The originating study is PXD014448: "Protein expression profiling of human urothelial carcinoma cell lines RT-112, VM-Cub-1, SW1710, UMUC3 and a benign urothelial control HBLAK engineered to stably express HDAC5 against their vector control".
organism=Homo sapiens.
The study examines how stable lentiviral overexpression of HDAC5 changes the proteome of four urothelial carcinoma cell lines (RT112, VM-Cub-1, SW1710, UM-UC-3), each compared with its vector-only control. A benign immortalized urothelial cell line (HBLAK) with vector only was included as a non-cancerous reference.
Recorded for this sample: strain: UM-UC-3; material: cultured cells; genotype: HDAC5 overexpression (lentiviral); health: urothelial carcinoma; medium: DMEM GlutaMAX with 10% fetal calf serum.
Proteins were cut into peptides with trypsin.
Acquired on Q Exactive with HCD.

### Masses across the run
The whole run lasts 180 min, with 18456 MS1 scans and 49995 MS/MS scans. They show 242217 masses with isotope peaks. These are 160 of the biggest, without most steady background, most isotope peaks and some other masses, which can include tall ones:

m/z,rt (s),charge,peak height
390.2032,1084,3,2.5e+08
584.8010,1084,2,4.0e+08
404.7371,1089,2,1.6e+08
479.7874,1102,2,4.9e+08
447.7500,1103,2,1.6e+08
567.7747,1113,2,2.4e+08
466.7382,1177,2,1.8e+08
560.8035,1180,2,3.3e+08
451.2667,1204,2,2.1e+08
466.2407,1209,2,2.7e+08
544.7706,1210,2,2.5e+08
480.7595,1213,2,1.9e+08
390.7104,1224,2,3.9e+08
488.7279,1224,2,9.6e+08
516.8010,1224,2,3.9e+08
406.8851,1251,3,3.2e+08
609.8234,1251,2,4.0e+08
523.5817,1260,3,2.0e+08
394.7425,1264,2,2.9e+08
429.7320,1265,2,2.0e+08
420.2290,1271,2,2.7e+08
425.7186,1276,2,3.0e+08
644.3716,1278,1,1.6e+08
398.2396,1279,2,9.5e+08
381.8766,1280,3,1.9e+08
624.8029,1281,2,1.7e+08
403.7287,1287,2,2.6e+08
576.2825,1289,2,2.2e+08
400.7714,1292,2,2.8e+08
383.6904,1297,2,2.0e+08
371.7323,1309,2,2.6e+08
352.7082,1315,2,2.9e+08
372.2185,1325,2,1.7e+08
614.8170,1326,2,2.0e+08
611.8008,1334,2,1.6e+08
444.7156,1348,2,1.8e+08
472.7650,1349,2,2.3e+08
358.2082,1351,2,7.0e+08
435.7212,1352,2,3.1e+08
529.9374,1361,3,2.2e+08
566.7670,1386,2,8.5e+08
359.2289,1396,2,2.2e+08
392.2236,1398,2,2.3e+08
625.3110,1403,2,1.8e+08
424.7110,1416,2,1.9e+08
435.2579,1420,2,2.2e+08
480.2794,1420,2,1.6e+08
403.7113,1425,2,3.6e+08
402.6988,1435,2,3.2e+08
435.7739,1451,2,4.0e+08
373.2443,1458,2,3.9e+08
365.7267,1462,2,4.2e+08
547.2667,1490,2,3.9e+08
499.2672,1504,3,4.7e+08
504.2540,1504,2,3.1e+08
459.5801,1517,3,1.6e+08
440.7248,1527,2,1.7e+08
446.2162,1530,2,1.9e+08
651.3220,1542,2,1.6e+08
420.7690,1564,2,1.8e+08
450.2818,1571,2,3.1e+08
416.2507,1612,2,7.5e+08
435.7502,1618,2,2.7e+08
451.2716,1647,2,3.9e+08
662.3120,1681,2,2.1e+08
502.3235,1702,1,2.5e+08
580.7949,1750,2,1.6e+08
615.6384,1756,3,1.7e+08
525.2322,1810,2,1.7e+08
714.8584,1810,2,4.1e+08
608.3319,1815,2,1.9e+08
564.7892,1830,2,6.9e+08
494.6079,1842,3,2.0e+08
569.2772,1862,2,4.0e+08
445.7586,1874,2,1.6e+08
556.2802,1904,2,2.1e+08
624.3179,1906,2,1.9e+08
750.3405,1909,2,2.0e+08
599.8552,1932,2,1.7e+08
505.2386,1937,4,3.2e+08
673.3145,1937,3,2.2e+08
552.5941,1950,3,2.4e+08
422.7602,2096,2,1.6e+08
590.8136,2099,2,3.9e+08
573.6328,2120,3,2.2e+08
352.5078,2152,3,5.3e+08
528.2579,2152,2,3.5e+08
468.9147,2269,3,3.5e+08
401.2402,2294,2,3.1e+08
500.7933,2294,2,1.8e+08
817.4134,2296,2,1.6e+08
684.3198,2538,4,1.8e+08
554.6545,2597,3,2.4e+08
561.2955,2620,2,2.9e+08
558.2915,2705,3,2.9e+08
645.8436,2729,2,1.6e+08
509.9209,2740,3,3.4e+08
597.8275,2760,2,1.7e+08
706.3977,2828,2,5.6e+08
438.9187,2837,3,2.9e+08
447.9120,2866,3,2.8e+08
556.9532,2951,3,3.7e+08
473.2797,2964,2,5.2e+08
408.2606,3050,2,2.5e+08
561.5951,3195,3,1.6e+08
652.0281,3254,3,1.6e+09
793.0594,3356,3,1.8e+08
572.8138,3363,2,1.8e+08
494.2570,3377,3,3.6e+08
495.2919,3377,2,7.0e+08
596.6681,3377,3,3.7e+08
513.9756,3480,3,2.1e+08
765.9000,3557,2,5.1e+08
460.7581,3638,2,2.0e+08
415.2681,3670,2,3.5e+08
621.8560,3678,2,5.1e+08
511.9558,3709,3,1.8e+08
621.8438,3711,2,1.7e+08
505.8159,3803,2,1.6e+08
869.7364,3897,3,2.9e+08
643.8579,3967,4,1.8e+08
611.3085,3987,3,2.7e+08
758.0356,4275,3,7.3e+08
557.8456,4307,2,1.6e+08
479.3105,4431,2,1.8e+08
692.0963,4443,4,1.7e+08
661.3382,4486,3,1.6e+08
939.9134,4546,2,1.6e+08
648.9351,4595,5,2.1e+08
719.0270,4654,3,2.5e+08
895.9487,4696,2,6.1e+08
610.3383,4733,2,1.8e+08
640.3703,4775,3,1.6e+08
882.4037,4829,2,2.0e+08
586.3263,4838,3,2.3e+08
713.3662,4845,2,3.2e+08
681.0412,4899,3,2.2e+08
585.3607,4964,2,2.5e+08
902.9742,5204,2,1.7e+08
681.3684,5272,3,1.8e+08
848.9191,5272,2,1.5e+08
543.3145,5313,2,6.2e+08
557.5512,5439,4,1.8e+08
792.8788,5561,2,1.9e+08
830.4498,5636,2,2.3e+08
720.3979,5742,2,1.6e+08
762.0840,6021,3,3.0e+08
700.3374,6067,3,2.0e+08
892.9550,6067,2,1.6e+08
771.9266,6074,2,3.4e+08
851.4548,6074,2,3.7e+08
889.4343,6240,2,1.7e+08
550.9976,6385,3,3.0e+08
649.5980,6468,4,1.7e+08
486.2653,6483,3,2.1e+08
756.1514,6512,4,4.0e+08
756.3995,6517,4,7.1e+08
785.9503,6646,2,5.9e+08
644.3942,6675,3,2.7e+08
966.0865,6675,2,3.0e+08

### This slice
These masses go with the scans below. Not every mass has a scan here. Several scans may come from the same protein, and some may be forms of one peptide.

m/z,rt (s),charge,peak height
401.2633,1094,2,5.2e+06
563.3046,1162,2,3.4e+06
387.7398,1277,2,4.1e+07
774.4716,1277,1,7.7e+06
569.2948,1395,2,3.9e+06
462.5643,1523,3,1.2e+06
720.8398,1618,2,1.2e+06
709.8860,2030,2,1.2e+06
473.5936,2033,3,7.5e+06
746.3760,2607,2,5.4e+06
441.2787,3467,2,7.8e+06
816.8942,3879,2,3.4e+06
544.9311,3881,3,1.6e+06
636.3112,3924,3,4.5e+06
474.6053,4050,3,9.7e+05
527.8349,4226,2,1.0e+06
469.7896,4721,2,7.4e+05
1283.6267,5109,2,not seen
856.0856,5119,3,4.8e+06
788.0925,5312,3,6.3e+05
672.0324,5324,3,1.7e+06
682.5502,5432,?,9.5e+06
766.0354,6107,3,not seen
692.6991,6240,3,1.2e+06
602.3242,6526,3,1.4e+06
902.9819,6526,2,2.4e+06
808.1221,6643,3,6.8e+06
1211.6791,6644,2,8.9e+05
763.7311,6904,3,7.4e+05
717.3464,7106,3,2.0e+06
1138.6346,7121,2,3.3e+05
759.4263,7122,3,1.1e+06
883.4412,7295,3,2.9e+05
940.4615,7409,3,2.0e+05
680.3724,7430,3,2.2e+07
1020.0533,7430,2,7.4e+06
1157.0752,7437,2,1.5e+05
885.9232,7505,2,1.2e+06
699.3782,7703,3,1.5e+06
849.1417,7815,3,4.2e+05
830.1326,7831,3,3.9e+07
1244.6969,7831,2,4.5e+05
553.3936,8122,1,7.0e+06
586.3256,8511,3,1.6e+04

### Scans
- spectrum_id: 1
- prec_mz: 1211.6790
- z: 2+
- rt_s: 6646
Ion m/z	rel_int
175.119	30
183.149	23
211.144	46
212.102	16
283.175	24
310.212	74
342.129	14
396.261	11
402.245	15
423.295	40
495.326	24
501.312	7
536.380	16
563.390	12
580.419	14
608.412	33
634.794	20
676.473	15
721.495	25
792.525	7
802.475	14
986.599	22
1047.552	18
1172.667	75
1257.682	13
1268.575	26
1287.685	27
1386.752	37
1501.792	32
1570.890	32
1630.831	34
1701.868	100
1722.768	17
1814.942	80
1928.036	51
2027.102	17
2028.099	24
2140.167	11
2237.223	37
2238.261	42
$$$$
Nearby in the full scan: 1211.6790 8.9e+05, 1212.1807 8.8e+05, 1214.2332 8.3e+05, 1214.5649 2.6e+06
First choice: (+57.02)-KPLVIIAEDVDGEALSTLVLNR (probable, 85%)
From: 60 kDa heat shock protein, mitochondrial (HSPD1, P10809)
Annotation: y1+ (175.119), int(PL-CO) (183.149), int(PL) (211.144), b2+ (283.175), int(PLV) (310.212), b3+ (396.261), y3+ (402.245), int(PLVI) (423.295), b4+ (495.326), y4+ (501.312), int(PLVII) (536.380), a5+ (580.419), b5+ (608.412), b6+ (721.495), b7+ (792.525), y7+ (802.475), y9+ (986.599), y11+ (1172.667), y12+ (1287.685), y13+ (1386.752), y14+ (1501.792), y15+ (1630.831), y16+ (1701.868), y17+ (1814.942), y18+ (1928.036), y19+ (2027.102), y19+ 13C (2028.099), y20+ (2140.167), y21+ (2237.223)

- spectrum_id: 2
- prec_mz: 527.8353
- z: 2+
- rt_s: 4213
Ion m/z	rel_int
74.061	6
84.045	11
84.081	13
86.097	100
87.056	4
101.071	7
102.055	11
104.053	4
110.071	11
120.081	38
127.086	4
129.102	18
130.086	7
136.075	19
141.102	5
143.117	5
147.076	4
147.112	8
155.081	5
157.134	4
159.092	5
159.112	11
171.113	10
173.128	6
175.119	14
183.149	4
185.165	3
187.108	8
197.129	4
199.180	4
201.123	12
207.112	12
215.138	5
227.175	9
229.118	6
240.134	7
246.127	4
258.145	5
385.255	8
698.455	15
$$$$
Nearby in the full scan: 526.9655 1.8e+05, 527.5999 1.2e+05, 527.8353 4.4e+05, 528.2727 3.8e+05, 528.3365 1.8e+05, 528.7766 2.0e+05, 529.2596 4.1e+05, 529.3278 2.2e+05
First choice: LGSVSLIPLR (secure, 99%)
From: Arf-GAP with Rho-GAP domain, ANK repeat and PH domain-containing protein 1 (ARAP1, Q96P48)
Annotation: L/I immonium (86.097), a2+ (143.117), b2+ (171.113), y1+ (175.119), b3-H2O+ (240.134), b3+ (258.145), y3+ (385.255), y6+ (698.455)

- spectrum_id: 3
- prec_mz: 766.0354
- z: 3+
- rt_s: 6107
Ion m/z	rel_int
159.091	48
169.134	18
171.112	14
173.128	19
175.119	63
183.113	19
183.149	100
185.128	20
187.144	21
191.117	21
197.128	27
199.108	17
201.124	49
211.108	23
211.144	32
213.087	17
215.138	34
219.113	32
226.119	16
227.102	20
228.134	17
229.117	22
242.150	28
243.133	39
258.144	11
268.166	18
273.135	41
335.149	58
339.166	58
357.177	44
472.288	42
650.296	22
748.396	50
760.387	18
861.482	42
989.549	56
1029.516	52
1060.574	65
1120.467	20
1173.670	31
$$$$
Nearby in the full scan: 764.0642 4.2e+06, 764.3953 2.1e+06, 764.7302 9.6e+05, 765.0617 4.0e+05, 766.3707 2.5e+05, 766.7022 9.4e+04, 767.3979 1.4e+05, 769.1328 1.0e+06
First choice: AFLEPLGLAYTGPDNSSIDC(+57.02)R (probable, 90%)
From: Leukocyte receptor cluster member 8 (LENG8, Q96PV6)
Annotation: y1+ (175.119), a2+ (191.117), b2+ (219.113), y2+ (335.149), y5+ (650.296), y10+ (1120.467)
Probably co-isolated: EVQLAQIFEPLSR (2+), giving b2+ (229.117), b3+ (357.177), y4+ (472.288), y6+ (748.396), y7+ (861.482), y9+ (1060.574)

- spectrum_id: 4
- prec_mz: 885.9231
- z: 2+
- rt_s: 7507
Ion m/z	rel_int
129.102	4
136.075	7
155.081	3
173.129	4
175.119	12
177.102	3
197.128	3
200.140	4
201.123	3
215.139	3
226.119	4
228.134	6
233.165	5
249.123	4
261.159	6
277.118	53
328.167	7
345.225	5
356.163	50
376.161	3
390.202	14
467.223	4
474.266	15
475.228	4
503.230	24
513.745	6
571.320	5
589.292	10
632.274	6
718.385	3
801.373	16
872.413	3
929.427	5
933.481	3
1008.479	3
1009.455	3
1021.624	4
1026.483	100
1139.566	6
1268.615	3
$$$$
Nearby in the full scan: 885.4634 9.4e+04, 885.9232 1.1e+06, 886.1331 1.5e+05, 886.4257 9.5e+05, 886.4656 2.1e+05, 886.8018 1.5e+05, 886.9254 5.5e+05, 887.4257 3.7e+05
First choice: C(+39.99)VIFEIPGAPDDEAVR (favoured, 70%)
From: Splicing factor 45 (RBM17, Q96I25), if the peptide is right
Annotation: int(PG) (155.081), y1+ (175.119), int(PGA) (226.119), int(IF-CO) (233.165), int(FE-CO) (249.123), int(IF) (261.159), int(FE) (277.118), a3+ (328.167), y3+ (345.225), b3+ (356.163), int(IFE) (390.202), y4+ (474.266), b4+ (503.230), y10++ (513.745), y5+ (589.292), b5+ (632.274), y7+ (801.373), y8+ (872.413), y9+ (929.427), y10-H2O+ (1008.479), y10-NH3+ (1009.455), y10+ (1026.483), y11+ (1139.566), y12+ (1268.615)

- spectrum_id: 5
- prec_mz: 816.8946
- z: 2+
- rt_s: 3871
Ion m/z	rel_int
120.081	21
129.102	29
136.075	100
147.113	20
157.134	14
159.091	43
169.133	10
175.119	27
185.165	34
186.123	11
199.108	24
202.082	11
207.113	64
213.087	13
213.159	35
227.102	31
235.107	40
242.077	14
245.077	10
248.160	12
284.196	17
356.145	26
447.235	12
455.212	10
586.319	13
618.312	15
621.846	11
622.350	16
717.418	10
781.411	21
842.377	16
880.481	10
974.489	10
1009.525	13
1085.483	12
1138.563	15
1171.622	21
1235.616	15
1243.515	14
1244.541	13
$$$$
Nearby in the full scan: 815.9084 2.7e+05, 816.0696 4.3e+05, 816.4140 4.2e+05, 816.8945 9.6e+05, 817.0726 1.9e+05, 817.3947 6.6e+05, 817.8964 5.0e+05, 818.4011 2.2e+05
First choice: SFYPEEVSSM(+15.99)VLTK (secure, 99%)
From: Heat shock cognate 71 kDa protein (HSPA8, P11142)
Annotation: F immonium (120.081), y1-H2O+ (129.102), Y immonium (136.075), y1+ (147.113), int(VL-CO) (185.165), int(PE-CO) (199.108), a2+ (207.113), int(VL) (213.159), int(PE) (227.102), b2+ (235.107), y2+ (248.160), int(PEE) (356.145), int(PEEV) (455.212), y11++ (618.312), y7-CH4SO+ (717.418), y7+ (781.411), y8+ (880.481), y9+ (1009.525), y10+ (1138.563), y11-CH4SO+ (1171.622), y11+ (1235.616)

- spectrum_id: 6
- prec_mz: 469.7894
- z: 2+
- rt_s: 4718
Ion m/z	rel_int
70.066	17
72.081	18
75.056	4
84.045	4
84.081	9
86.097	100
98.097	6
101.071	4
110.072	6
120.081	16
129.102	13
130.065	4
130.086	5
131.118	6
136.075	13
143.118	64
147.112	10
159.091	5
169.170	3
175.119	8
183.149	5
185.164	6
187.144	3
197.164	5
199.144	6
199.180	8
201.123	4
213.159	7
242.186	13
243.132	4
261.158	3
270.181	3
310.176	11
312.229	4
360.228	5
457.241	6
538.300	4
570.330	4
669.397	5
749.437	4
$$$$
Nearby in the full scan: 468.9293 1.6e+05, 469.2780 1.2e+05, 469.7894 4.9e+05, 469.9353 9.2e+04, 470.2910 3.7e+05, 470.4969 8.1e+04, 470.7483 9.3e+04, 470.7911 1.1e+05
First choice: (+57.02)-IVVLFYK (favoured, 70%)
From: eIF5-mimic protein 2 (BZW1, Q7L1Q6) (or a close relative), if the peptide is right
Annotation: V immonium (72.081), K-NH3 immonium (84.081), L/I immonium (86.097), F immonium (120.081), y1-H2O+ (129.102), y1-NH3+ (130.086), Y immonium (136.075), a1+ (143.118), y1+ (147.112), int(VL-CO) (185.164), int(VV) (199.144), int(VL) (213.159), a2+ (242.186), int(LF) (261.158), b2+ (270.181), y2+ (310.176), int(VVL) (312.229), int(VLF) (360.228), y3+ (457.241), y4+ (570.330), y5+ (669.397)

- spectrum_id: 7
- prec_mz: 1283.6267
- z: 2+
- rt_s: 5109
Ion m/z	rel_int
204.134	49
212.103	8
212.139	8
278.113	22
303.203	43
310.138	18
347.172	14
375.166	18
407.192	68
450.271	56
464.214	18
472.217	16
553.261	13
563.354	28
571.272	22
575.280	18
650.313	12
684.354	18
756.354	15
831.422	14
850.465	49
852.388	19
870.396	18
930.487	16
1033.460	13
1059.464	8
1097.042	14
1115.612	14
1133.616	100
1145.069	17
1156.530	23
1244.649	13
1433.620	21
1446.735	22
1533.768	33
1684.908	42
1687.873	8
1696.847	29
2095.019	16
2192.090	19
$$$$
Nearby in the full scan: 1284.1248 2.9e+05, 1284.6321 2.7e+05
First choice: YGGPPPDSVYSGQQPSVGTEIFVGK (secure, 99%)
From: Heterogeneous nuclear ribonucleoprotein Q (SYNCRIP, O60506)
Annotation: y2+ (204.134), int(GGP) (212.103), b3+ (278.113), y3+ (303.203), int(PPD) (310.138), a4+ (347.172), b4+ (375.166), int(PPPD) (407.192), y4+ (450.271), b5+ (472.217), y5+ (563.354), int(PSVGTE) (571.272), y8+ (850.465), b9-H2O+ (852.388), b9+ (870.396), b10+ (1033.460), y11-H2O+ (1115.612), y11+ (1133.616), y22++ (1145.069), y12-NH3+ (1244.649), b14+ (1433.620), y15+ (1533.768), y16+ (1696.847), y20+ (2095.019), y21+ (2192.090)

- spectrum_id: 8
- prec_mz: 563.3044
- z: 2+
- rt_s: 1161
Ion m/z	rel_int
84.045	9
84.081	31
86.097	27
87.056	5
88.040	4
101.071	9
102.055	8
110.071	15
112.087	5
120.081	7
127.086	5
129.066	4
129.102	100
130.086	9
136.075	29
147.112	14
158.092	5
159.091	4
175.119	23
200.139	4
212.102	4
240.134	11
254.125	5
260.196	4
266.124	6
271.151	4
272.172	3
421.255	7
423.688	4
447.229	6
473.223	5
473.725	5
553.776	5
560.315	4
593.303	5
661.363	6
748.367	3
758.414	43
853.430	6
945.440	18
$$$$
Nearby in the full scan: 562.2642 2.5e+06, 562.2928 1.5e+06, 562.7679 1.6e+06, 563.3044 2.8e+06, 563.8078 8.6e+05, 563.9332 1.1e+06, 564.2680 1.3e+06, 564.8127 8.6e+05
First choice: (-17.03)-QQKPTLSGQR (secure, 99%)
From: eIF5-mimic protein 2 (BZW1, Q7L1Q6)
Annotation: a1+ (84.045), K-NH3 immonium (84.081), L/I immonium (86.097), Q immonium (101.071), R-NH3 immonium (112.087), y1-NH3+ (158.092), y1+ (175.119), a2+ (212.102), y4+ (447.229), y5+ (560.315), y6+ (661.363), y7+ (758.414)

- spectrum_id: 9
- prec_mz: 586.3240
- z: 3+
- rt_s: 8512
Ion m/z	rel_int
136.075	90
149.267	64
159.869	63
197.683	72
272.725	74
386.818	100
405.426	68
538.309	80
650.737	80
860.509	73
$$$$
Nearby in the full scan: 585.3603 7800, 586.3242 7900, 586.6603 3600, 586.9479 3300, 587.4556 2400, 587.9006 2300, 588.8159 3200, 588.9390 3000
First choice: unidentified

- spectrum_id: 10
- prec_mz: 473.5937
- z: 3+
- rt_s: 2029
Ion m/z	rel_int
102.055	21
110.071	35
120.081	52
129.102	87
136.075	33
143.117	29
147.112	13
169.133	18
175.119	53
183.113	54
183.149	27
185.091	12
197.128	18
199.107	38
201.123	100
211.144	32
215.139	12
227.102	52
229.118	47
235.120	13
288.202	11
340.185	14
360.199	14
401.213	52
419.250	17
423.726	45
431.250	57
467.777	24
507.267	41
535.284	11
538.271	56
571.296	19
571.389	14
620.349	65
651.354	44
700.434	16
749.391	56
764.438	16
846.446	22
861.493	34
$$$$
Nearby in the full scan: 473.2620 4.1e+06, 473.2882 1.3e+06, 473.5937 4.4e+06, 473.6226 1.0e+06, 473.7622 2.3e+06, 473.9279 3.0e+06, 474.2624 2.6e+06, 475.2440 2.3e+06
First choice: EVVETPLLHPER (secure, 99%)
From: 26S proteasome regulatory subunit 7 (PSMC2, P35998)
Annotation: a1+ (102.055), H immonium (110.071), y1+ (175.119), a2+ (201.123), b2+ (229.118), y3+ (401.213), y7++ (431.250), y4+ (538.271), y5+ (651.354), y6+ (764.438), y7+ (861.493)

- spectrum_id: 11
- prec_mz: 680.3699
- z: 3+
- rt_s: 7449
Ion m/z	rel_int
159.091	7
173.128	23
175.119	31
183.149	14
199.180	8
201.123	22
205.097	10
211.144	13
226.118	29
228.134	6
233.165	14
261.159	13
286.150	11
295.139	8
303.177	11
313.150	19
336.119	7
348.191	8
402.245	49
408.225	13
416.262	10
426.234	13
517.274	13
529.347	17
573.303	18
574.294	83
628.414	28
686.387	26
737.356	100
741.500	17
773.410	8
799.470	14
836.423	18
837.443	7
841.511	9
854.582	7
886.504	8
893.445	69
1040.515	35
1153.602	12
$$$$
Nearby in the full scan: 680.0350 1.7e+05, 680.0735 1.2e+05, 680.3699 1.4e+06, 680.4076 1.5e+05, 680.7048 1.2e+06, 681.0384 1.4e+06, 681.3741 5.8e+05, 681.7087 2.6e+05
First choice: VTPQSLFILFGVYGDVQR (secure, 99%)
From: Polypyrimidine tract-binding protein 1 (PTBP1, P26599)
Annotation: a2+ (173.128), y1+ (175.119), b2+ (201.123), int(FG) (205.097), int(PQ) (226.118), int(VQ) (228.134), int(LF-CO) (233.165), int(LF) (261.159), y2-NH3+ (286.150), int(PQS-H2O) (295.139), y2+ (303.177), int(PQS) (313.150), int(YGD) (336.119), int(SLF) (348.191), y3+ (402.245), b4-H2O+ (408.225), b4+ (426.234), y4+ (517.274), int(PQSLF) (573.303), y5+ (574.294), int(PQSLFI) (686.387), y6+ (737.356), b7+ (773.410), y7+ (836.423), b8+ (886.504), y8+ (893.445), y9+ (1040.515), y10+ (1153.602)

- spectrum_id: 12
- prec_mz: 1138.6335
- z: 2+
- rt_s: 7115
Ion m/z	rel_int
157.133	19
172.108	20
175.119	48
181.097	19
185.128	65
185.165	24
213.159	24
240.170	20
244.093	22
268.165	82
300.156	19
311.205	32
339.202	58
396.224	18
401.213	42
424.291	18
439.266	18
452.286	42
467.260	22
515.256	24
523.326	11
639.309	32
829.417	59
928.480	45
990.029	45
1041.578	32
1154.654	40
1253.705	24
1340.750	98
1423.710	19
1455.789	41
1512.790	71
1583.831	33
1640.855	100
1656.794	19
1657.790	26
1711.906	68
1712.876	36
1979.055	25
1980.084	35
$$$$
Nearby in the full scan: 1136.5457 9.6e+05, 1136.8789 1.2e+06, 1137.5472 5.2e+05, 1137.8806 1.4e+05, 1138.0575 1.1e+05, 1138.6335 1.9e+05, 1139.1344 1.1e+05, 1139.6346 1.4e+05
First choice: IAIPGLAGAGN(+0.98)SVLLVSNLNPER (secure, 98%)
From: Polypyrimidine tract-binding protein 1 (PTBP1, P26599)
Annotation: a2+ (157.133), y1+ (175.119), b2+ (185.128), int(VL-CO) (185.165), int(VL) (213.159), int(AGN(+0.98)) (244.093), int(IPG) (268.165), int(AIPG) (339.202), int(PGLAG) (396.224), y3+ (401.213), a5+ (424.291), b5+ (452.286), int(PGLAGA) (467.260), y4+ (515.256), y7+ (829.417), y8+ (928.480), y20++ (990.029), y9+ (1041.578), y10+ (1154.654), y11+ (1253.705), y12+ (1340.750), y13+ (1455.789), y14+ (1512.790), y15+ (1583.831), y16+ (1640.855), y17+ (1711.906), y20+ (1979.055)

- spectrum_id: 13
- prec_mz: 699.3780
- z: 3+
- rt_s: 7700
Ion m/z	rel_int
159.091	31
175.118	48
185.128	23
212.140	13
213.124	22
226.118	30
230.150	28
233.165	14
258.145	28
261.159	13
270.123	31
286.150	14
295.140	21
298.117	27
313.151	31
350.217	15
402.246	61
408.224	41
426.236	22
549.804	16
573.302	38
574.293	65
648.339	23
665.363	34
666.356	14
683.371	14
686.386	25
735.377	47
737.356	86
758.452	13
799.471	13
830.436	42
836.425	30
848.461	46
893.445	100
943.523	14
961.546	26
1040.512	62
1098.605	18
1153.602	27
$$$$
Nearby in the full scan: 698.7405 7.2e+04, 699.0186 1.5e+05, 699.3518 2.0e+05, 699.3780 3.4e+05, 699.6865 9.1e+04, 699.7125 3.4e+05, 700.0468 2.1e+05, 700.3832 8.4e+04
Compared with scan 11, this peptide measures about 57.02 Da heavier. Shared peaks include scan 11's y1+, y3+, y5+, y6+, y7+, y8+, y9+ and y10+. Moved by the same mass: that scan's b2+ to 258.145, b7+ to 830.436, b8+ to 943.523.
First choice: (+57.02)-VTPQSLFILFGVYGDVQR (favoured, 70%)
From: Polypyrimidine tract-binding protein 1 (PTBP1, P26599), if the peptide is right
Annotation: y1+ (175.118), int(PQ) (226.118), a2+ (230.150), int(LF-CO) (233.165), b2+ (258.145), int(LF) (261.159), y2-NH3+ (286.150), int(PQS-H2O) (295.140), int(PQS) (313.151), y3+ (402.246), int(PQSL) (426.236), int(PQSLF) (573.302), y5+ (574.293), b6-H2O+ (665.363), b6+ (683.371), int(PQSLFI) (686.386), y6+ (737.356), b7+ (830.436), y7+ (836.425), y8+ (893.445), b8+ (943.523), y9+ (1040.512), y10+ (1153.602)

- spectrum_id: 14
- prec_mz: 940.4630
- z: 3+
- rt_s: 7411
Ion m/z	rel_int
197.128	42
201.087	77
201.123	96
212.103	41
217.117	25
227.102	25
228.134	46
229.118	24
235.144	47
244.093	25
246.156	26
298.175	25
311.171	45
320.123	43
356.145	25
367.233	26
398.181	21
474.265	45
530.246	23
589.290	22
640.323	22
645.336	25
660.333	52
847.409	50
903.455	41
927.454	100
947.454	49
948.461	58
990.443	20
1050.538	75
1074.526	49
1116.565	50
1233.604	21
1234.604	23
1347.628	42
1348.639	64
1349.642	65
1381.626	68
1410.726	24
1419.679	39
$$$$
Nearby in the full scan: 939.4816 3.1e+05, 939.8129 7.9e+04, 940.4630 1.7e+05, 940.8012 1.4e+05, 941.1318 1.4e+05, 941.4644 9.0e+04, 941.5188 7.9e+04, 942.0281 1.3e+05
First choice: ILC(+57.02)NLC(+57.02)GVVPGGVVC(+57.02)FFPSYEYLR (uncertain, 60%)
From: ATP-dependent DNA helicase DDX11 (DDX11, Q96FC9), if the peptide is right
Annotation: y14++ (847.409), y7+ (927.454), y8+ (1074.526), y10+ (1381.626)

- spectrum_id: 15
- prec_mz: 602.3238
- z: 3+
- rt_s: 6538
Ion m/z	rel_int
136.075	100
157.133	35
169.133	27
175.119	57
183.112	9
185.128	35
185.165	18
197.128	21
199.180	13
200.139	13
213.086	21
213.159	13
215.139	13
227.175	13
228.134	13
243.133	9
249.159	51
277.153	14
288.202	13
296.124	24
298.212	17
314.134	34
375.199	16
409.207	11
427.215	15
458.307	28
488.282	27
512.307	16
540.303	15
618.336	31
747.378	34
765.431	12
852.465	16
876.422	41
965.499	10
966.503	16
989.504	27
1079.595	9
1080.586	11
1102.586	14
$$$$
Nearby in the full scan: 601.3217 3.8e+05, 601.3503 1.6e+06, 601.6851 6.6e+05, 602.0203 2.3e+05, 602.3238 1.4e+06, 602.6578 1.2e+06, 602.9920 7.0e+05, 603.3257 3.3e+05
First choice: YLPDTLLLEEC(+57.02)GLLR (secure, 99%)
From: Catechol O-methyltransferase (COMT, P21964)
Annotation: Y immonium (136.075), y1+ (175.119), int(TL-H2O) (197.128), int(LL-CO) (199.180), int(PD) (213.086), int(TL) (215.139), int(LL) (227.175), int(LE) (243.133), a2+ (249.159), b2+ (277.153), y2+ (288.202), int(PDT-H2O) (296.124), int(PDT) (314.134), int(LPDT) (427.215), y4+ (458.307), int(PDTLL) (540.303), y5+ (618.336), y6+ (747.378), y7+ (876.422), y8+ (989.504), y9+ (1102.586)

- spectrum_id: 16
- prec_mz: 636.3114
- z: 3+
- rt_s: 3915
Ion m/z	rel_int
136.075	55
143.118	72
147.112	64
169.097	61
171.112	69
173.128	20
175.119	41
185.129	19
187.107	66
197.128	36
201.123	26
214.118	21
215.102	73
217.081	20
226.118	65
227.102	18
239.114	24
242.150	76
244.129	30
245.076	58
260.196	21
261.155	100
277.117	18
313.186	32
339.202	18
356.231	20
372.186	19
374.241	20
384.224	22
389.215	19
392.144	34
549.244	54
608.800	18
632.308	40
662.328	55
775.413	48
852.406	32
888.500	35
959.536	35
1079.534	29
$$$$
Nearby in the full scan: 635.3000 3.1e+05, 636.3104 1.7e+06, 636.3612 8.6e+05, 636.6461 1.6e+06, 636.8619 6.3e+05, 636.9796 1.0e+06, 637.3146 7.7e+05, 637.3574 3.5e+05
First choice: VDEFVTHNLSFDEINK (probable, 90%)
From: Alcohol dehydrogenase class-3 (ADH5, P11766)
Annotation: y1+ (147.112), a2+ (187.107), b2+ (215.102), y2-NH3+ (244.129), y2+ (261.155), y3-H2O+ (356.231), y3+ (374.241), int(DEF) (392.144), y10++ (608.800), y7+ (852.406), y9+ (1079.534)
Probably co-isolated: GLAAALLLC(+57.02)QNK (2+), giving b2+ (171.112), b3+ (242.150), b4+ (313.186), b5+ (384.224), y3+ (389.215), y4+ (549.244), y5+ (662.328), y6+ (775.413), y7+ (888.500), y8+ (959.536)

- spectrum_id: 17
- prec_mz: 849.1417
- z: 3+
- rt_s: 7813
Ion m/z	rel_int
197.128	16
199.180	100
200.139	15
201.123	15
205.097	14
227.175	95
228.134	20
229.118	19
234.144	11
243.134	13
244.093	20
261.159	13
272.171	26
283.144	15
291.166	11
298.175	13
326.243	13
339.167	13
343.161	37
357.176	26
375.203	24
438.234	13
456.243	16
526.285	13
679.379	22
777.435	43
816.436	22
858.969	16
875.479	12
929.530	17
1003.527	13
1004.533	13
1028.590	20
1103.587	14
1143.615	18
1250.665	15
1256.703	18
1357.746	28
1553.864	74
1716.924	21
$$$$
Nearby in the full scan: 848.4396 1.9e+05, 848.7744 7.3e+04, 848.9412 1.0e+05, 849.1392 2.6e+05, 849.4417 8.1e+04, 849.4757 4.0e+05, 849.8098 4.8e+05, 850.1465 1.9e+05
First choice: IIVENLFYPVTLDVLHQIFSK(+57.02) (outside chance, 30%); IIVENLFYPVTLDVLH(+57.02)QIFSK (outside chance, 5%)
From: Polypyrimidine tract-binding protein 1 (PTBP1, P26599), if the peptide is right
Annotation under the best match: int(PV) (197.128), a2+ (199.180), int(NL-CO) (200.139), int(VT) (201.123), b2+ (227.175), int(NL) (228.134), int(VE) (229.118), int(EN) (244.093), int(LF) (261.159), y2+ (291.166), int(PVT) (298.175), b3+ (326.243), int(ENL-H2O) (339.167), int(VEN) (343.161), int(ENL) (357.176), int(NLF) (375.203), y3+ (438.234), int(IVEN) (456.243), int(PVTLD) (526.285), y5+ (679.379), y13++ (777.435), y6+ (816.436), y14++ (858.969), y7+ (929.530), y8+ (1028.590), y9+ (1143.615), y10+ (1256.703), y11+ (1357.746), y13+ (1553.864), y14+ (1716.924)

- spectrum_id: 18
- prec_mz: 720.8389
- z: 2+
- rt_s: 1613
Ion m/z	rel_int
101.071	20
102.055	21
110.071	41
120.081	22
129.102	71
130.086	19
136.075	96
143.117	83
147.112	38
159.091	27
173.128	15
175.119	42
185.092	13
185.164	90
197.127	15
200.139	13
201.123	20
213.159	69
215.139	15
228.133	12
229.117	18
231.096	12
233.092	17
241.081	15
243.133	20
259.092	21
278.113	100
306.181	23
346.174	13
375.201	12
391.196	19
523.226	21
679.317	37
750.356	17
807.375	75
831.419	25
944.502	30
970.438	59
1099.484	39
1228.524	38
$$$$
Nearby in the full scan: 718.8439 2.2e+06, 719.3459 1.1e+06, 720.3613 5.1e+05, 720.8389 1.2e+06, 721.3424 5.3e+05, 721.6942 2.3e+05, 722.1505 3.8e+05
First choice: VLEEYGAGVC(+57.02)STR (probable, 90%)
From: Serine palmitoyltransferase 2 (SPTLC2, O15270)
Annotation: E immonium (102.055), Y immonium (136.075), y1+ (175.119), a2+ (185.164), b2+ (213.159), int(LE-CO) (215.139), int(AGV) (228.133), int(EE-CO) (231.096), int(EE-H2O) (241.081), int(LE) (243.133), int(EE) (259.092), y3-NH3+ (346.174), y4+ (523.226), y6+ (679.317), y7+ (750.356), y8+ (807.375), y9+ (970.438), y10+ (1099.484), y11+ (1228.524)

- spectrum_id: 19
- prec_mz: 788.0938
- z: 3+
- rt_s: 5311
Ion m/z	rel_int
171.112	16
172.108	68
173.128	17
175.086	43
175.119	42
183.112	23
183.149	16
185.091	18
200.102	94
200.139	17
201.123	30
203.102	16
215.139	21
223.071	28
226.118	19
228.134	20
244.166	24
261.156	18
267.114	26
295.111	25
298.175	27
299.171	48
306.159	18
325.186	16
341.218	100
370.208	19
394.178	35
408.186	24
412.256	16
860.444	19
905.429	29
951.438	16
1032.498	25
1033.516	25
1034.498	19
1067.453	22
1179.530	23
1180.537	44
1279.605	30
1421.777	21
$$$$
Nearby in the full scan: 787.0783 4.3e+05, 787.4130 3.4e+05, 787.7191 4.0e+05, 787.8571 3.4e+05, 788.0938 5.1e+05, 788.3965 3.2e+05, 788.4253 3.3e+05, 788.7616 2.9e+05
First choice: (+57.02)-AAVAWEAGKPLSIEEIEVAPPK (uncertain, 40%)
From: Alcohol dehydrogenase class-3 (ADH5, P11766), if the peptide is right
Annotation: y3++ (171.112), a2+ (172.108), b2+ (200.102), y2+ (244.166), int(PLS) (298.175), b3+ (299.171), y3+ (341.218), b4+ (370.208), y4+ (412.256), y13+ (1421.777)

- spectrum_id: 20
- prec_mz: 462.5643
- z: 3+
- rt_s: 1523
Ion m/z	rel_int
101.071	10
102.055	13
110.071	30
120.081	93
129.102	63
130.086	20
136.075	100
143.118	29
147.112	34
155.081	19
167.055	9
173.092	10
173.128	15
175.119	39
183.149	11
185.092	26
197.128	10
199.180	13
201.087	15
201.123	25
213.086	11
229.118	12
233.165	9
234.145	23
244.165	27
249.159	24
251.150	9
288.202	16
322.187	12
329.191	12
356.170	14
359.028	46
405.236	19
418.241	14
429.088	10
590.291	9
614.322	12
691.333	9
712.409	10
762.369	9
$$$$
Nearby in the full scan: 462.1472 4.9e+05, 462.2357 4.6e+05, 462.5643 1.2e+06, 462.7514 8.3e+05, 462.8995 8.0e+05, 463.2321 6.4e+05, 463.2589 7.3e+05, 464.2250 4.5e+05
First choice: no peptide assigned

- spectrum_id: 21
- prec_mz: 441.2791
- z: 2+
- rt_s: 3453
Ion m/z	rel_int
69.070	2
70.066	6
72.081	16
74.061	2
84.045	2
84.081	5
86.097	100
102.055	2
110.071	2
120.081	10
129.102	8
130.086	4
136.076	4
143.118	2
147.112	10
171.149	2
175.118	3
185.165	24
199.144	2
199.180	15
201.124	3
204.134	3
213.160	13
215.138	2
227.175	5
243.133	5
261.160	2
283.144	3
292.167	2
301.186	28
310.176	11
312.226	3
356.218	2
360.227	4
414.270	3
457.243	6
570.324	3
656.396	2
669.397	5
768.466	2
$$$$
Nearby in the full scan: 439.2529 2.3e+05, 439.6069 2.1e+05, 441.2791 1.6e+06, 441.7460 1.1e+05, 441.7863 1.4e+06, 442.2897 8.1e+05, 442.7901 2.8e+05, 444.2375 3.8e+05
First choice: IVVLFYK (secure, 99%)
From: eIF5-mimic protein 2 (BZW1, Q7L1Q6) (or a close relative)
Annotation: V immonium (72.081), K-NH3 immonium (84.081), L/I immonium (86.097), F immonium (120.081), y1-H2O+ (129.102), y1-NH3+ (130.086), Y immonium (136.076), y1+ (147.112), int(VV-CO) (171.149), a2+ (185.165), int(VV) (199.144), b2+ (213.160), int(LF) (261.160), y2-H2O+ (292.167), y2+ (310.176), b3+ (312.226), int(VLF) (360.227), y3+ (457.243), y4+ (570.324), y5+ (669.397), y6+ (768.466)
Probably co-isolated: LLELLPGK (2+), giving y2+ (204.134), b2+ (227.175), y3+ (301.186), b3+ (356.218), y4+ (414.270), y6+ (656.396)

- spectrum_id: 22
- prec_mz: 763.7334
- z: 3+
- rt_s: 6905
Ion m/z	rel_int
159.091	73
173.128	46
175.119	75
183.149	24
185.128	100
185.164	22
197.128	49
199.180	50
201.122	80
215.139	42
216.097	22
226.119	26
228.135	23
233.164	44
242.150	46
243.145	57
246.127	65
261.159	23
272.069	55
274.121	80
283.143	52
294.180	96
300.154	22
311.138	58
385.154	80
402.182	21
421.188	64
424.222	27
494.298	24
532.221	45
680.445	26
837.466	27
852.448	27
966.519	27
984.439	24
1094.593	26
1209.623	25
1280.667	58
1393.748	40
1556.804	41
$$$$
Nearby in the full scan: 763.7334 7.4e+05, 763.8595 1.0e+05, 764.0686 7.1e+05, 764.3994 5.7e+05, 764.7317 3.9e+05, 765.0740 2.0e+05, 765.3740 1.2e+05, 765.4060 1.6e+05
First choice: ALQC(+57.02)LFYLADKETIESLFK (secure, 99%)
From: Kinetochore-associated protein 1 (KNTC1, P50748)
Annotation: b2+ (185.128), y2+ (294.180), int(LAD) (300.154), int(C(+57.02)LF) (421.188), int(LFY) (424.222), y4+ (494.298), y7+ (837.466), y14++ (852.448), y8+ (966.519), y9+ (1094.593), y10+ (1209.623), y11+ (1280.667), y12+ (1393.748), y13+ (1556.804)

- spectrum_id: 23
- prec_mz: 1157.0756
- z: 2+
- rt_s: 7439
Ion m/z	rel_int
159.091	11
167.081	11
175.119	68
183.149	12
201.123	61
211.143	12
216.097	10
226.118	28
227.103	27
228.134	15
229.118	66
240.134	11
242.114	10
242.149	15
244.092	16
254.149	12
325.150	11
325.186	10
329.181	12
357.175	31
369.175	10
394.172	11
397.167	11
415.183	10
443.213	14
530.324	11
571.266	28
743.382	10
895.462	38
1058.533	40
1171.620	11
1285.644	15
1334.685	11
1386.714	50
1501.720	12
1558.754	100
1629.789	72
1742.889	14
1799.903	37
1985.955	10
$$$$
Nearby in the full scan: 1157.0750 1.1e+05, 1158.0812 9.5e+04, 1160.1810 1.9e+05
First choice: DIVDAGLAGDTNLYYMALIER (secure, 99%)
From: THO complex subunit 5 (THOC5, Q13769)
Annotation: y1+ (175.119), a2+ (201.123), int(TN) (216.097), int(NL) (228.134), b2+ (229.118), int(AGL) (242.149), int(DAG) (244.092), int(TNL) (329.181), int(DAGL) (357.175), b4+ (443.213), y4+ (530.324), b6+ (571.266), y7+ (895.462), y8+ (1058.533), y9+ (1171.620), y10+ (1285.644), y11+ (1386.714), y12+ (1501.720), y13+ (1558.754), y14+ (1629.789), y15+ (1742.889), y16+ (1799.903), y18+ (1985.955)

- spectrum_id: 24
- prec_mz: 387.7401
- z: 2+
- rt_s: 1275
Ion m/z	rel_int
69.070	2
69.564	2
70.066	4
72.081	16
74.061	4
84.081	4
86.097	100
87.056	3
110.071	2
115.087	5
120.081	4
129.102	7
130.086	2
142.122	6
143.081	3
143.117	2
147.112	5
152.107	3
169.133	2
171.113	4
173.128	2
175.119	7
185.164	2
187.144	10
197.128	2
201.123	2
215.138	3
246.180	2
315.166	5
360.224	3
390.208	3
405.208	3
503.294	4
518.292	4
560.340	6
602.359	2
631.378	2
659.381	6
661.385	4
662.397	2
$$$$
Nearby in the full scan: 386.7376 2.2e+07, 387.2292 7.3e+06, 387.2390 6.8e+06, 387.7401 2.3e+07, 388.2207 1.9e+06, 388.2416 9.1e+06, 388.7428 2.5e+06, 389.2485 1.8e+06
First choice: LTSLNVK (secure, 98%)
From: Polypyrimidine tract-binding protein 1 (PTBP1, P26599) (or a close relative)
Annotation: V immonium (72.081), T immonium (74.061), K-NH3 immonium (84.081), L/I immonium (86.097), N immonium (87.056), y1-H2O+ (129.102), y1-NH3+ (130.086), y1+ (147.112), int(SL-CO) (173.128), a2+ (187.144), b2-H2O+ (197.128), int(SL) (201.123), b2+ (215.138), y2+ (246.180), int(SLN) (315.166), y3+ (360.224), y5+ (560.340), y6+ (661.385)

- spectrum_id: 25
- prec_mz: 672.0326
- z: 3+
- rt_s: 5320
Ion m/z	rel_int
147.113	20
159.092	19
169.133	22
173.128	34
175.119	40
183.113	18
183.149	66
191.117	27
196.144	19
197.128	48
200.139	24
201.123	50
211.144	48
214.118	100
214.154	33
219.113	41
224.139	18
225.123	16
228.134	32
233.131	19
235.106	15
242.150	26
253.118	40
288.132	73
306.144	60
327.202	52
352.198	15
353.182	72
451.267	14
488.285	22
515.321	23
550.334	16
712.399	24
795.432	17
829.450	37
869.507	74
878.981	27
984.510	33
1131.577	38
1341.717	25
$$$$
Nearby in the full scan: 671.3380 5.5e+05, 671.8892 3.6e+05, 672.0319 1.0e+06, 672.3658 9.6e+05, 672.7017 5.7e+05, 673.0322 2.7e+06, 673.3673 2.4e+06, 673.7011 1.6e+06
First choice: LGSVSLIPLRGSENEMRR (probable, 85%)
From: Arf-GAP with Rho-GAP domain, ANK repeat and PH domain-containing protein 1 (ARAP1, Q96P48)
Annotation: y1+ (175.119), y5++ (353.182), b14++ (712.399), y14++ (829.450), y15++ (878.981)

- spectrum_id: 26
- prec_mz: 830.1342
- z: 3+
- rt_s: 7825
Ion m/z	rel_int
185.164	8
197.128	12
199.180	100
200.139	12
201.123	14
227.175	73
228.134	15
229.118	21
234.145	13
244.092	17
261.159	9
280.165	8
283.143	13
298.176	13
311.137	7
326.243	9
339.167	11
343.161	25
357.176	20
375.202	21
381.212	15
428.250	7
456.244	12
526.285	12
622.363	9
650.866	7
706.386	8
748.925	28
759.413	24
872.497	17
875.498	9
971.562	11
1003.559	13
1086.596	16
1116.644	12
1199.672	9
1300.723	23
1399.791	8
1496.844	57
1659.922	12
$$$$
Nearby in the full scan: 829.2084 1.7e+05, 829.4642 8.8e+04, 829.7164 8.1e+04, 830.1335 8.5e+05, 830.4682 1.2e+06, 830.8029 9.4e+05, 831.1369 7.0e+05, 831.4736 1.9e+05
First choice: IIVENLFYPVTLDVLHQIFSK (secure, 99%)
From: Polypyrimidine tract-binding protein 1 (PTBP1, P26599)
Annotation: int(PV) (197.128), a2+ (199.180), int(NL-CO) (200.139), int(VT) (201.123), b2+ (227.175), int(NL) (228.134), int(VE) (229.118), y2+ (234.145), int(EN) (244.092), int(LF) (261.159), int(PVT-H2O) (280.165), int(FY-CO) (283.143), int(PVT) (298.176), int(FY) (311.137), b3+ (326.243), int(ENL-H2O) (339.167), int(VEN) (343.161), int(ENL) (357.176), int(NLF) (375.202), y3+ (381.212), int(IVEN) (456.244), int(PVTLD) (526.285), y11++ (650.866), y13++ (748.925), y6+ (759.413), y7+ (872.497), y8+ (971.562), y9+ (1086.596), y10+ (1199.672), y11+ (1300.723), y12+ (1399.791), y13+ (1496.844)

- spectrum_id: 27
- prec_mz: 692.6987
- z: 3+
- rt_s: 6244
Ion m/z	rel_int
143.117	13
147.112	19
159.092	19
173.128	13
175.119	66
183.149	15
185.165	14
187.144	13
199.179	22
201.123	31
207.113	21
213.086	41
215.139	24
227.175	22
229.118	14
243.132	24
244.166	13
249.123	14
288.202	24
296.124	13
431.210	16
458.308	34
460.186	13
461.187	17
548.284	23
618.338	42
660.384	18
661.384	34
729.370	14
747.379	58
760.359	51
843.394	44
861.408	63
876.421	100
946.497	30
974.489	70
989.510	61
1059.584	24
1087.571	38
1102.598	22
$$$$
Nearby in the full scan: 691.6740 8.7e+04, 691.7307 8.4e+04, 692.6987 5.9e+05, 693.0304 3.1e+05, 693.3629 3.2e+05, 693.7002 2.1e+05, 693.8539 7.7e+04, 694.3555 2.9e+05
Relative to scan 15, the neutral mass is about 271.12 Da heavier. Shared peaks include scan 15's y1+, y2+, y4+, y5+, y6+, y7+, y8+ and y9+. Shifted by that mass: that scan's b2+ to 548.284 (b4+ here).
First choice: DRYLPDTLLLEEC(+57.02)GLLR (secure, 99%)
From: Catechol O-methyltransferase (COMT, P21964)
Annotation: y1+ (175.119), int(TL-CO) (187.144), int(LL-CO) (199.179), int(PD) (213.086), int(TL) (215.139), int(LL) (227.175), int(LE) (243.132), y2+ (288.202), b7++ (431.210), y4+ (458.308), int(EC(+57.02)GL) (460.186), b4+ (548.284), y5+ (618.338), y6-H2O+ (729.370), y6+ (747.379), b6+ (760.359), b7-H2O+ (843.394), b7+ (861.408), y7+ (876.421), a8+ (946.497), b8+ (974.489), y8+ (989.510), a9+ (1059.584), b9+ (1087.571), y9+ (1102.598)

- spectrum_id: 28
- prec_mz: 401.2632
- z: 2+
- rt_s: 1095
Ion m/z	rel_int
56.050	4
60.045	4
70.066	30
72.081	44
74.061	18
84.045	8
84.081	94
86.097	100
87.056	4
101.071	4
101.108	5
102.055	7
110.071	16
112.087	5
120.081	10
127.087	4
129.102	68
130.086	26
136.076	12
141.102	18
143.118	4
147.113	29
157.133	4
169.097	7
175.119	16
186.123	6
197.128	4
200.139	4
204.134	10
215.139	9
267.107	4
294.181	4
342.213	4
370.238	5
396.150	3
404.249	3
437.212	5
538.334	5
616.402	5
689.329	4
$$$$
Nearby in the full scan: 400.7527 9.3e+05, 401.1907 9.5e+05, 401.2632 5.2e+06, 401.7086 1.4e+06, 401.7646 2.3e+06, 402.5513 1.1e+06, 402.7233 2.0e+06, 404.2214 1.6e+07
First choice: no confident match

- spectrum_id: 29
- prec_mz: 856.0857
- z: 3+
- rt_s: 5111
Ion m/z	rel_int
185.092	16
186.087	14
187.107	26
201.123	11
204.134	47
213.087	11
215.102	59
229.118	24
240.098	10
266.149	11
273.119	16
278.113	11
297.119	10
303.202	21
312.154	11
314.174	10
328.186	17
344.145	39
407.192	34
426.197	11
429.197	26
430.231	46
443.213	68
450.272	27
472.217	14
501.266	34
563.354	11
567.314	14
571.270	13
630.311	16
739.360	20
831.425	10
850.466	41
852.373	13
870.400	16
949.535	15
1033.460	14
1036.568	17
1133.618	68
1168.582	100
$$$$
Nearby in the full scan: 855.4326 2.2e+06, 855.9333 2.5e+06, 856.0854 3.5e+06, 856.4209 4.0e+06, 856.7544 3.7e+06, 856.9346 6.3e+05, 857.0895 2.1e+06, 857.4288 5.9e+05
Same neutral mass as scan 7, in a different charge state and at about the same time. Recurring here: scan 7's b9+, b10+, y2+, y3+, y4+, y5+, y8+ and y11+.
First choice: YGGPPPDSVYSGQQPSVGTEIFVGK (secure, 99%)
From: Heterogeneous nuclear ribonucleoprotein Q (SYNCRIP, O60506)
Annotation: y2-NH3+ (187.107), y2+ (204.134), int(SGQ) (273.119), b3+ (278.113), y3+ (303.202), int(PPPD) (407.192), y4+ (450.272), b5+ (472.217), y5+ (563.354), y11++ (567.314), int(PSVGTE) (571.270), y8+ (850.466), b9+ (870.400), y9+ (949.535), b10+ (1033.460), y10+ (1036.568), y11+ (1133.618)

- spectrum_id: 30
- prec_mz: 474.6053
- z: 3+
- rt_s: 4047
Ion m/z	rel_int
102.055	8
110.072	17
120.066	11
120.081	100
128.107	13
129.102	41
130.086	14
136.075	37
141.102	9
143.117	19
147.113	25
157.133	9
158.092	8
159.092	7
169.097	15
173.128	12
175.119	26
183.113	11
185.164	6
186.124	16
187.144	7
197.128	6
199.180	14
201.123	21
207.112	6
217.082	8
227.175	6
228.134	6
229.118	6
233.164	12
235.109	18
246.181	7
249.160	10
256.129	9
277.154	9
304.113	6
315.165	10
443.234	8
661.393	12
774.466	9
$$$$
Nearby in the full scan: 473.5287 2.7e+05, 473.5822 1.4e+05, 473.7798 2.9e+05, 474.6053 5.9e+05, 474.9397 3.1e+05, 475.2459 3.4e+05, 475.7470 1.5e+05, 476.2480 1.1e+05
First choice: (+57.02)-IDFSKLTSLNVK (outside chance, 20%); IDFSK(+57.02)LTSLNVK (outside chance, 20%)
From: Polypyrimidine tract-binding protein 1 (PTBP1, P26599) (or a close relative), if the peptide is right
Annotation under the best match: F immonium (120.081), y1-H2O+ (129.102), y1-NH3+ (130.086), a1+ (143.117), y1+ (147.113), y2+ (246.181), int(SLN) (315.165), y6+ (661.393), y7+ (774.466)

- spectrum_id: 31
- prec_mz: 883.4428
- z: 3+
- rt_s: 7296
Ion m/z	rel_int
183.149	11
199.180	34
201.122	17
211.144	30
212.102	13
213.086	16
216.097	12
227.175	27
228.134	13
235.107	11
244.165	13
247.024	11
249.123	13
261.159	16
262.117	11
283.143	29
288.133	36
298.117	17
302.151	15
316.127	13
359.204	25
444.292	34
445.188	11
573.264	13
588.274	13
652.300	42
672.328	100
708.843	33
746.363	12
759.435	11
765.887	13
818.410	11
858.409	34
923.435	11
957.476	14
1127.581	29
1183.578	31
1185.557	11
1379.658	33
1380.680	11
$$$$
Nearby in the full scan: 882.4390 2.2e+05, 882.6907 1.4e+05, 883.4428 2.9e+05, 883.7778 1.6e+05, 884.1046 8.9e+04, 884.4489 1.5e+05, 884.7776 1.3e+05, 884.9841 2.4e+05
First choice: EWFATFLFVQHDGLVWPSEPSR (probable, 90%)
From: Arf-GAP with Rho-GAP domain, ANK repeat and PH domain-containing protein 1 (ARAP1, Q96P48)
Annotation: a2+ (288.133), b2-H2O+ (298.117), b2+ (316.127), y3+ (359.204), b3-H2O+ (445.188), y6+ (672.328), y7+ (858.409), y8+ (957.476), y10+ (1127.581), b20-NH3++ (1185.557), y12+ (1379.658)

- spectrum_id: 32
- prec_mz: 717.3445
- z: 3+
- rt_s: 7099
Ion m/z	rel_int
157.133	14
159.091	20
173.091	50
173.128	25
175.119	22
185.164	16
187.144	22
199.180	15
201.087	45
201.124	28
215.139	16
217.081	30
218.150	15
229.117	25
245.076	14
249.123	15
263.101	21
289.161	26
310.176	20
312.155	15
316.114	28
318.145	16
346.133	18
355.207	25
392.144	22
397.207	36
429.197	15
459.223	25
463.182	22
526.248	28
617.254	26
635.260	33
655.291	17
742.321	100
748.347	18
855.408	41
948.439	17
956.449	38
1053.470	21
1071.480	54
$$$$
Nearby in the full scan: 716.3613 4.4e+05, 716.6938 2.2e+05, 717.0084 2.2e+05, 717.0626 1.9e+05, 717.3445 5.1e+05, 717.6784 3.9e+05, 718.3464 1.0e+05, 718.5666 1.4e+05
First choice: (+57.02)-VLQDQVDELQSELEEYR (outside chance, 25%); EVEAVDSEYQLARPSDANR picked at isotope +1 (outside chance, 5%)
From: Ninein (NIN, Q8N4C6), if the peptide is right
Annotation under the best match: y1+ (175.119), b7+ (855.408), y8+ (1053.470)

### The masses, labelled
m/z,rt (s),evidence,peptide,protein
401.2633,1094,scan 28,not assigned,-
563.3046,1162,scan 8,(-17.03)-QQKPTLSGQR,BZW1
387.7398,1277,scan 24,LTSLNVK,PTBP1 (or a close relative)
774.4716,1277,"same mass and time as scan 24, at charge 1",LTSLNVK,PTBP1 (or a close relative)
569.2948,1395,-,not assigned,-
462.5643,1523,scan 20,not assigned,-
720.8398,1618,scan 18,VLEEYGAGVC(+57.02)STR,SPTLC2
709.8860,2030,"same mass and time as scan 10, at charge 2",EVVETPLLHPER,PSMC2
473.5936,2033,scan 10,EVVETPLLHPER,PSMC2
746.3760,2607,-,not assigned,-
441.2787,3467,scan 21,IVVLFYK,BZW1 (or a close relative)
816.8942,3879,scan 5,SFYPEEVSSM(+15.99)VLTK,HSPA8
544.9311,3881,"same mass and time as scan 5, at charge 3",SFYPEEVSSM(+15.99)VLTK,HSPA8
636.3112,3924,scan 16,VDEFVTHNLSFDEINK,ADH5
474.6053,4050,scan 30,(+57.02)-IDFSKLTSLNVK (only a guess),"PTBP1 (or a close relative), if the peptide is right"
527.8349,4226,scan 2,LGSVSLIPLR,ARAP1
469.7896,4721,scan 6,(+57.02)-IVVLFYK (uncertain),"BZW1 (or a close relative), if the peptide is right"
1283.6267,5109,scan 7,YGGPPPDSVYSGQQPSVGTEIFVGK,SYNCRIP
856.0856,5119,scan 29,YGGPPPDSVYSGQQPSVGTEIFVGK,SYNCRIP
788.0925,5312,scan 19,(+57.02)-AAVAWEAGKPLSIEEIEVAPPK (only a guess),"ADH5, if the peptide is right"
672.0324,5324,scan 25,LGSVSLIPLRGSENEMRR,ARAP1
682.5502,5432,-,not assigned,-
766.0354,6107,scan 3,AFLEPLGLAYTGPDNSSIDC(+57.02)R,LENG8
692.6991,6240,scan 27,DRYLPDTLLLEEC(+57.02)GLLR,COMT
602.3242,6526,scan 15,YLPDTLLLEEC(+57.02)GLLR,COMT
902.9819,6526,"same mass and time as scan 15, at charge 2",YLPDTLLLEEC(+57.02)GLLR,COMT
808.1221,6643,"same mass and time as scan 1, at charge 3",(+57.02)-KPLVIIAEDVDGEALSTLVLNR,HSPD1
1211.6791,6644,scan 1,(+57.02)-KPLVIIAEDVDGEALSTLVLNR,HSPD1
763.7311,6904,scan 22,ALQC(+57.02)LFYLADKETIESLFK,KNTC1
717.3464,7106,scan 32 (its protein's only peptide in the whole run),(+57.02)-VLQDQVDELQSELEEYR (only a guess),"NIN, if the peptide is right (rests on one peptide)"
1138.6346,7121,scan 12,IAIPGLAGAGN(+0.98)SVLLVSNLNPER,PTBP1
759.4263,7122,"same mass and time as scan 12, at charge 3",IAIPGLAGAGN(+0.98)SVLLVSNLNPER,PTBP1
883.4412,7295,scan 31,EWFATFLFVQHDGLVWPSEPSR,ARAP1
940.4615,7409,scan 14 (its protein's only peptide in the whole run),ILC(+57.02)NLC(+57.02)GVVPGGVVC(+57.02)FFPSYEYLR (uncertain),"DDX11, if the peptide is right (rests on one peptide)"
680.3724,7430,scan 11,VTPQSLFILFGVYGDVQR,PTBP1
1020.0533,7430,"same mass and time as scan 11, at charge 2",VTPQSLFILFGVYGDVQR,PTBP1
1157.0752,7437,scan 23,DIVDAGLAGDTNLYYMALIER,THOC5
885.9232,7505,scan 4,C(+39.99)VIFEIPGAPDDEAVR (uncertain),"RBM17, if the peptide is right"
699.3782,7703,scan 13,(+57.02)-VTPQSLFILFGVYGDVQR (uncertain),"PTBP1, if the peptide is right"
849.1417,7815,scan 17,IIVENLFYPVTLDVLHQIFSK(+57.02) (only a guess),"PTBP1, if the peptide is right"
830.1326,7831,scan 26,IIVENLFYPVTLDVLHQIFSK,PTBP1
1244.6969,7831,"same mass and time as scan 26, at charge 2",IIVENLFYPVTLDVLHQIFSK,PTBP1
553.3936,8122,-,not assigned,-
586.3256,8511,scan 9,not assigned,-

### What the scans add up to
- Scans 2, 25 and 31: 3 peptides of Arf-GAP with Rho-GAP domain, ANK repeat and PH domain-containing protein 1 (ARAP1, Q96P48). These scans cover residues 1386-1407 and 1417-1434 of its 1450 residues.
- Scans 8 and 21: 2 peptides of eIF5-mimic protein 2 (BZW1, Q7L1Q6). These scans cover residues 6-15 and 362-368 of its 419 residues. 1 of the peptides could also come from a close relative. Scan 6 may belong here too.
- Scans 11, 12, 24 and 26: 4 peptides of Polypyrimidine tract-binding protein 1 (PTBP1, P26599). These scans cover residues 186-206, 260-266 and 352-392 of its 557 residues. 1 of the peptides could also come from a close relative. Scans 13, 17 and 30 may belong here too.
- Scans 15 and 27: 2 peptides of Catechol O-methyltransferase (COMT, P21964). These scans cover residues 195-211 of its 271 residues.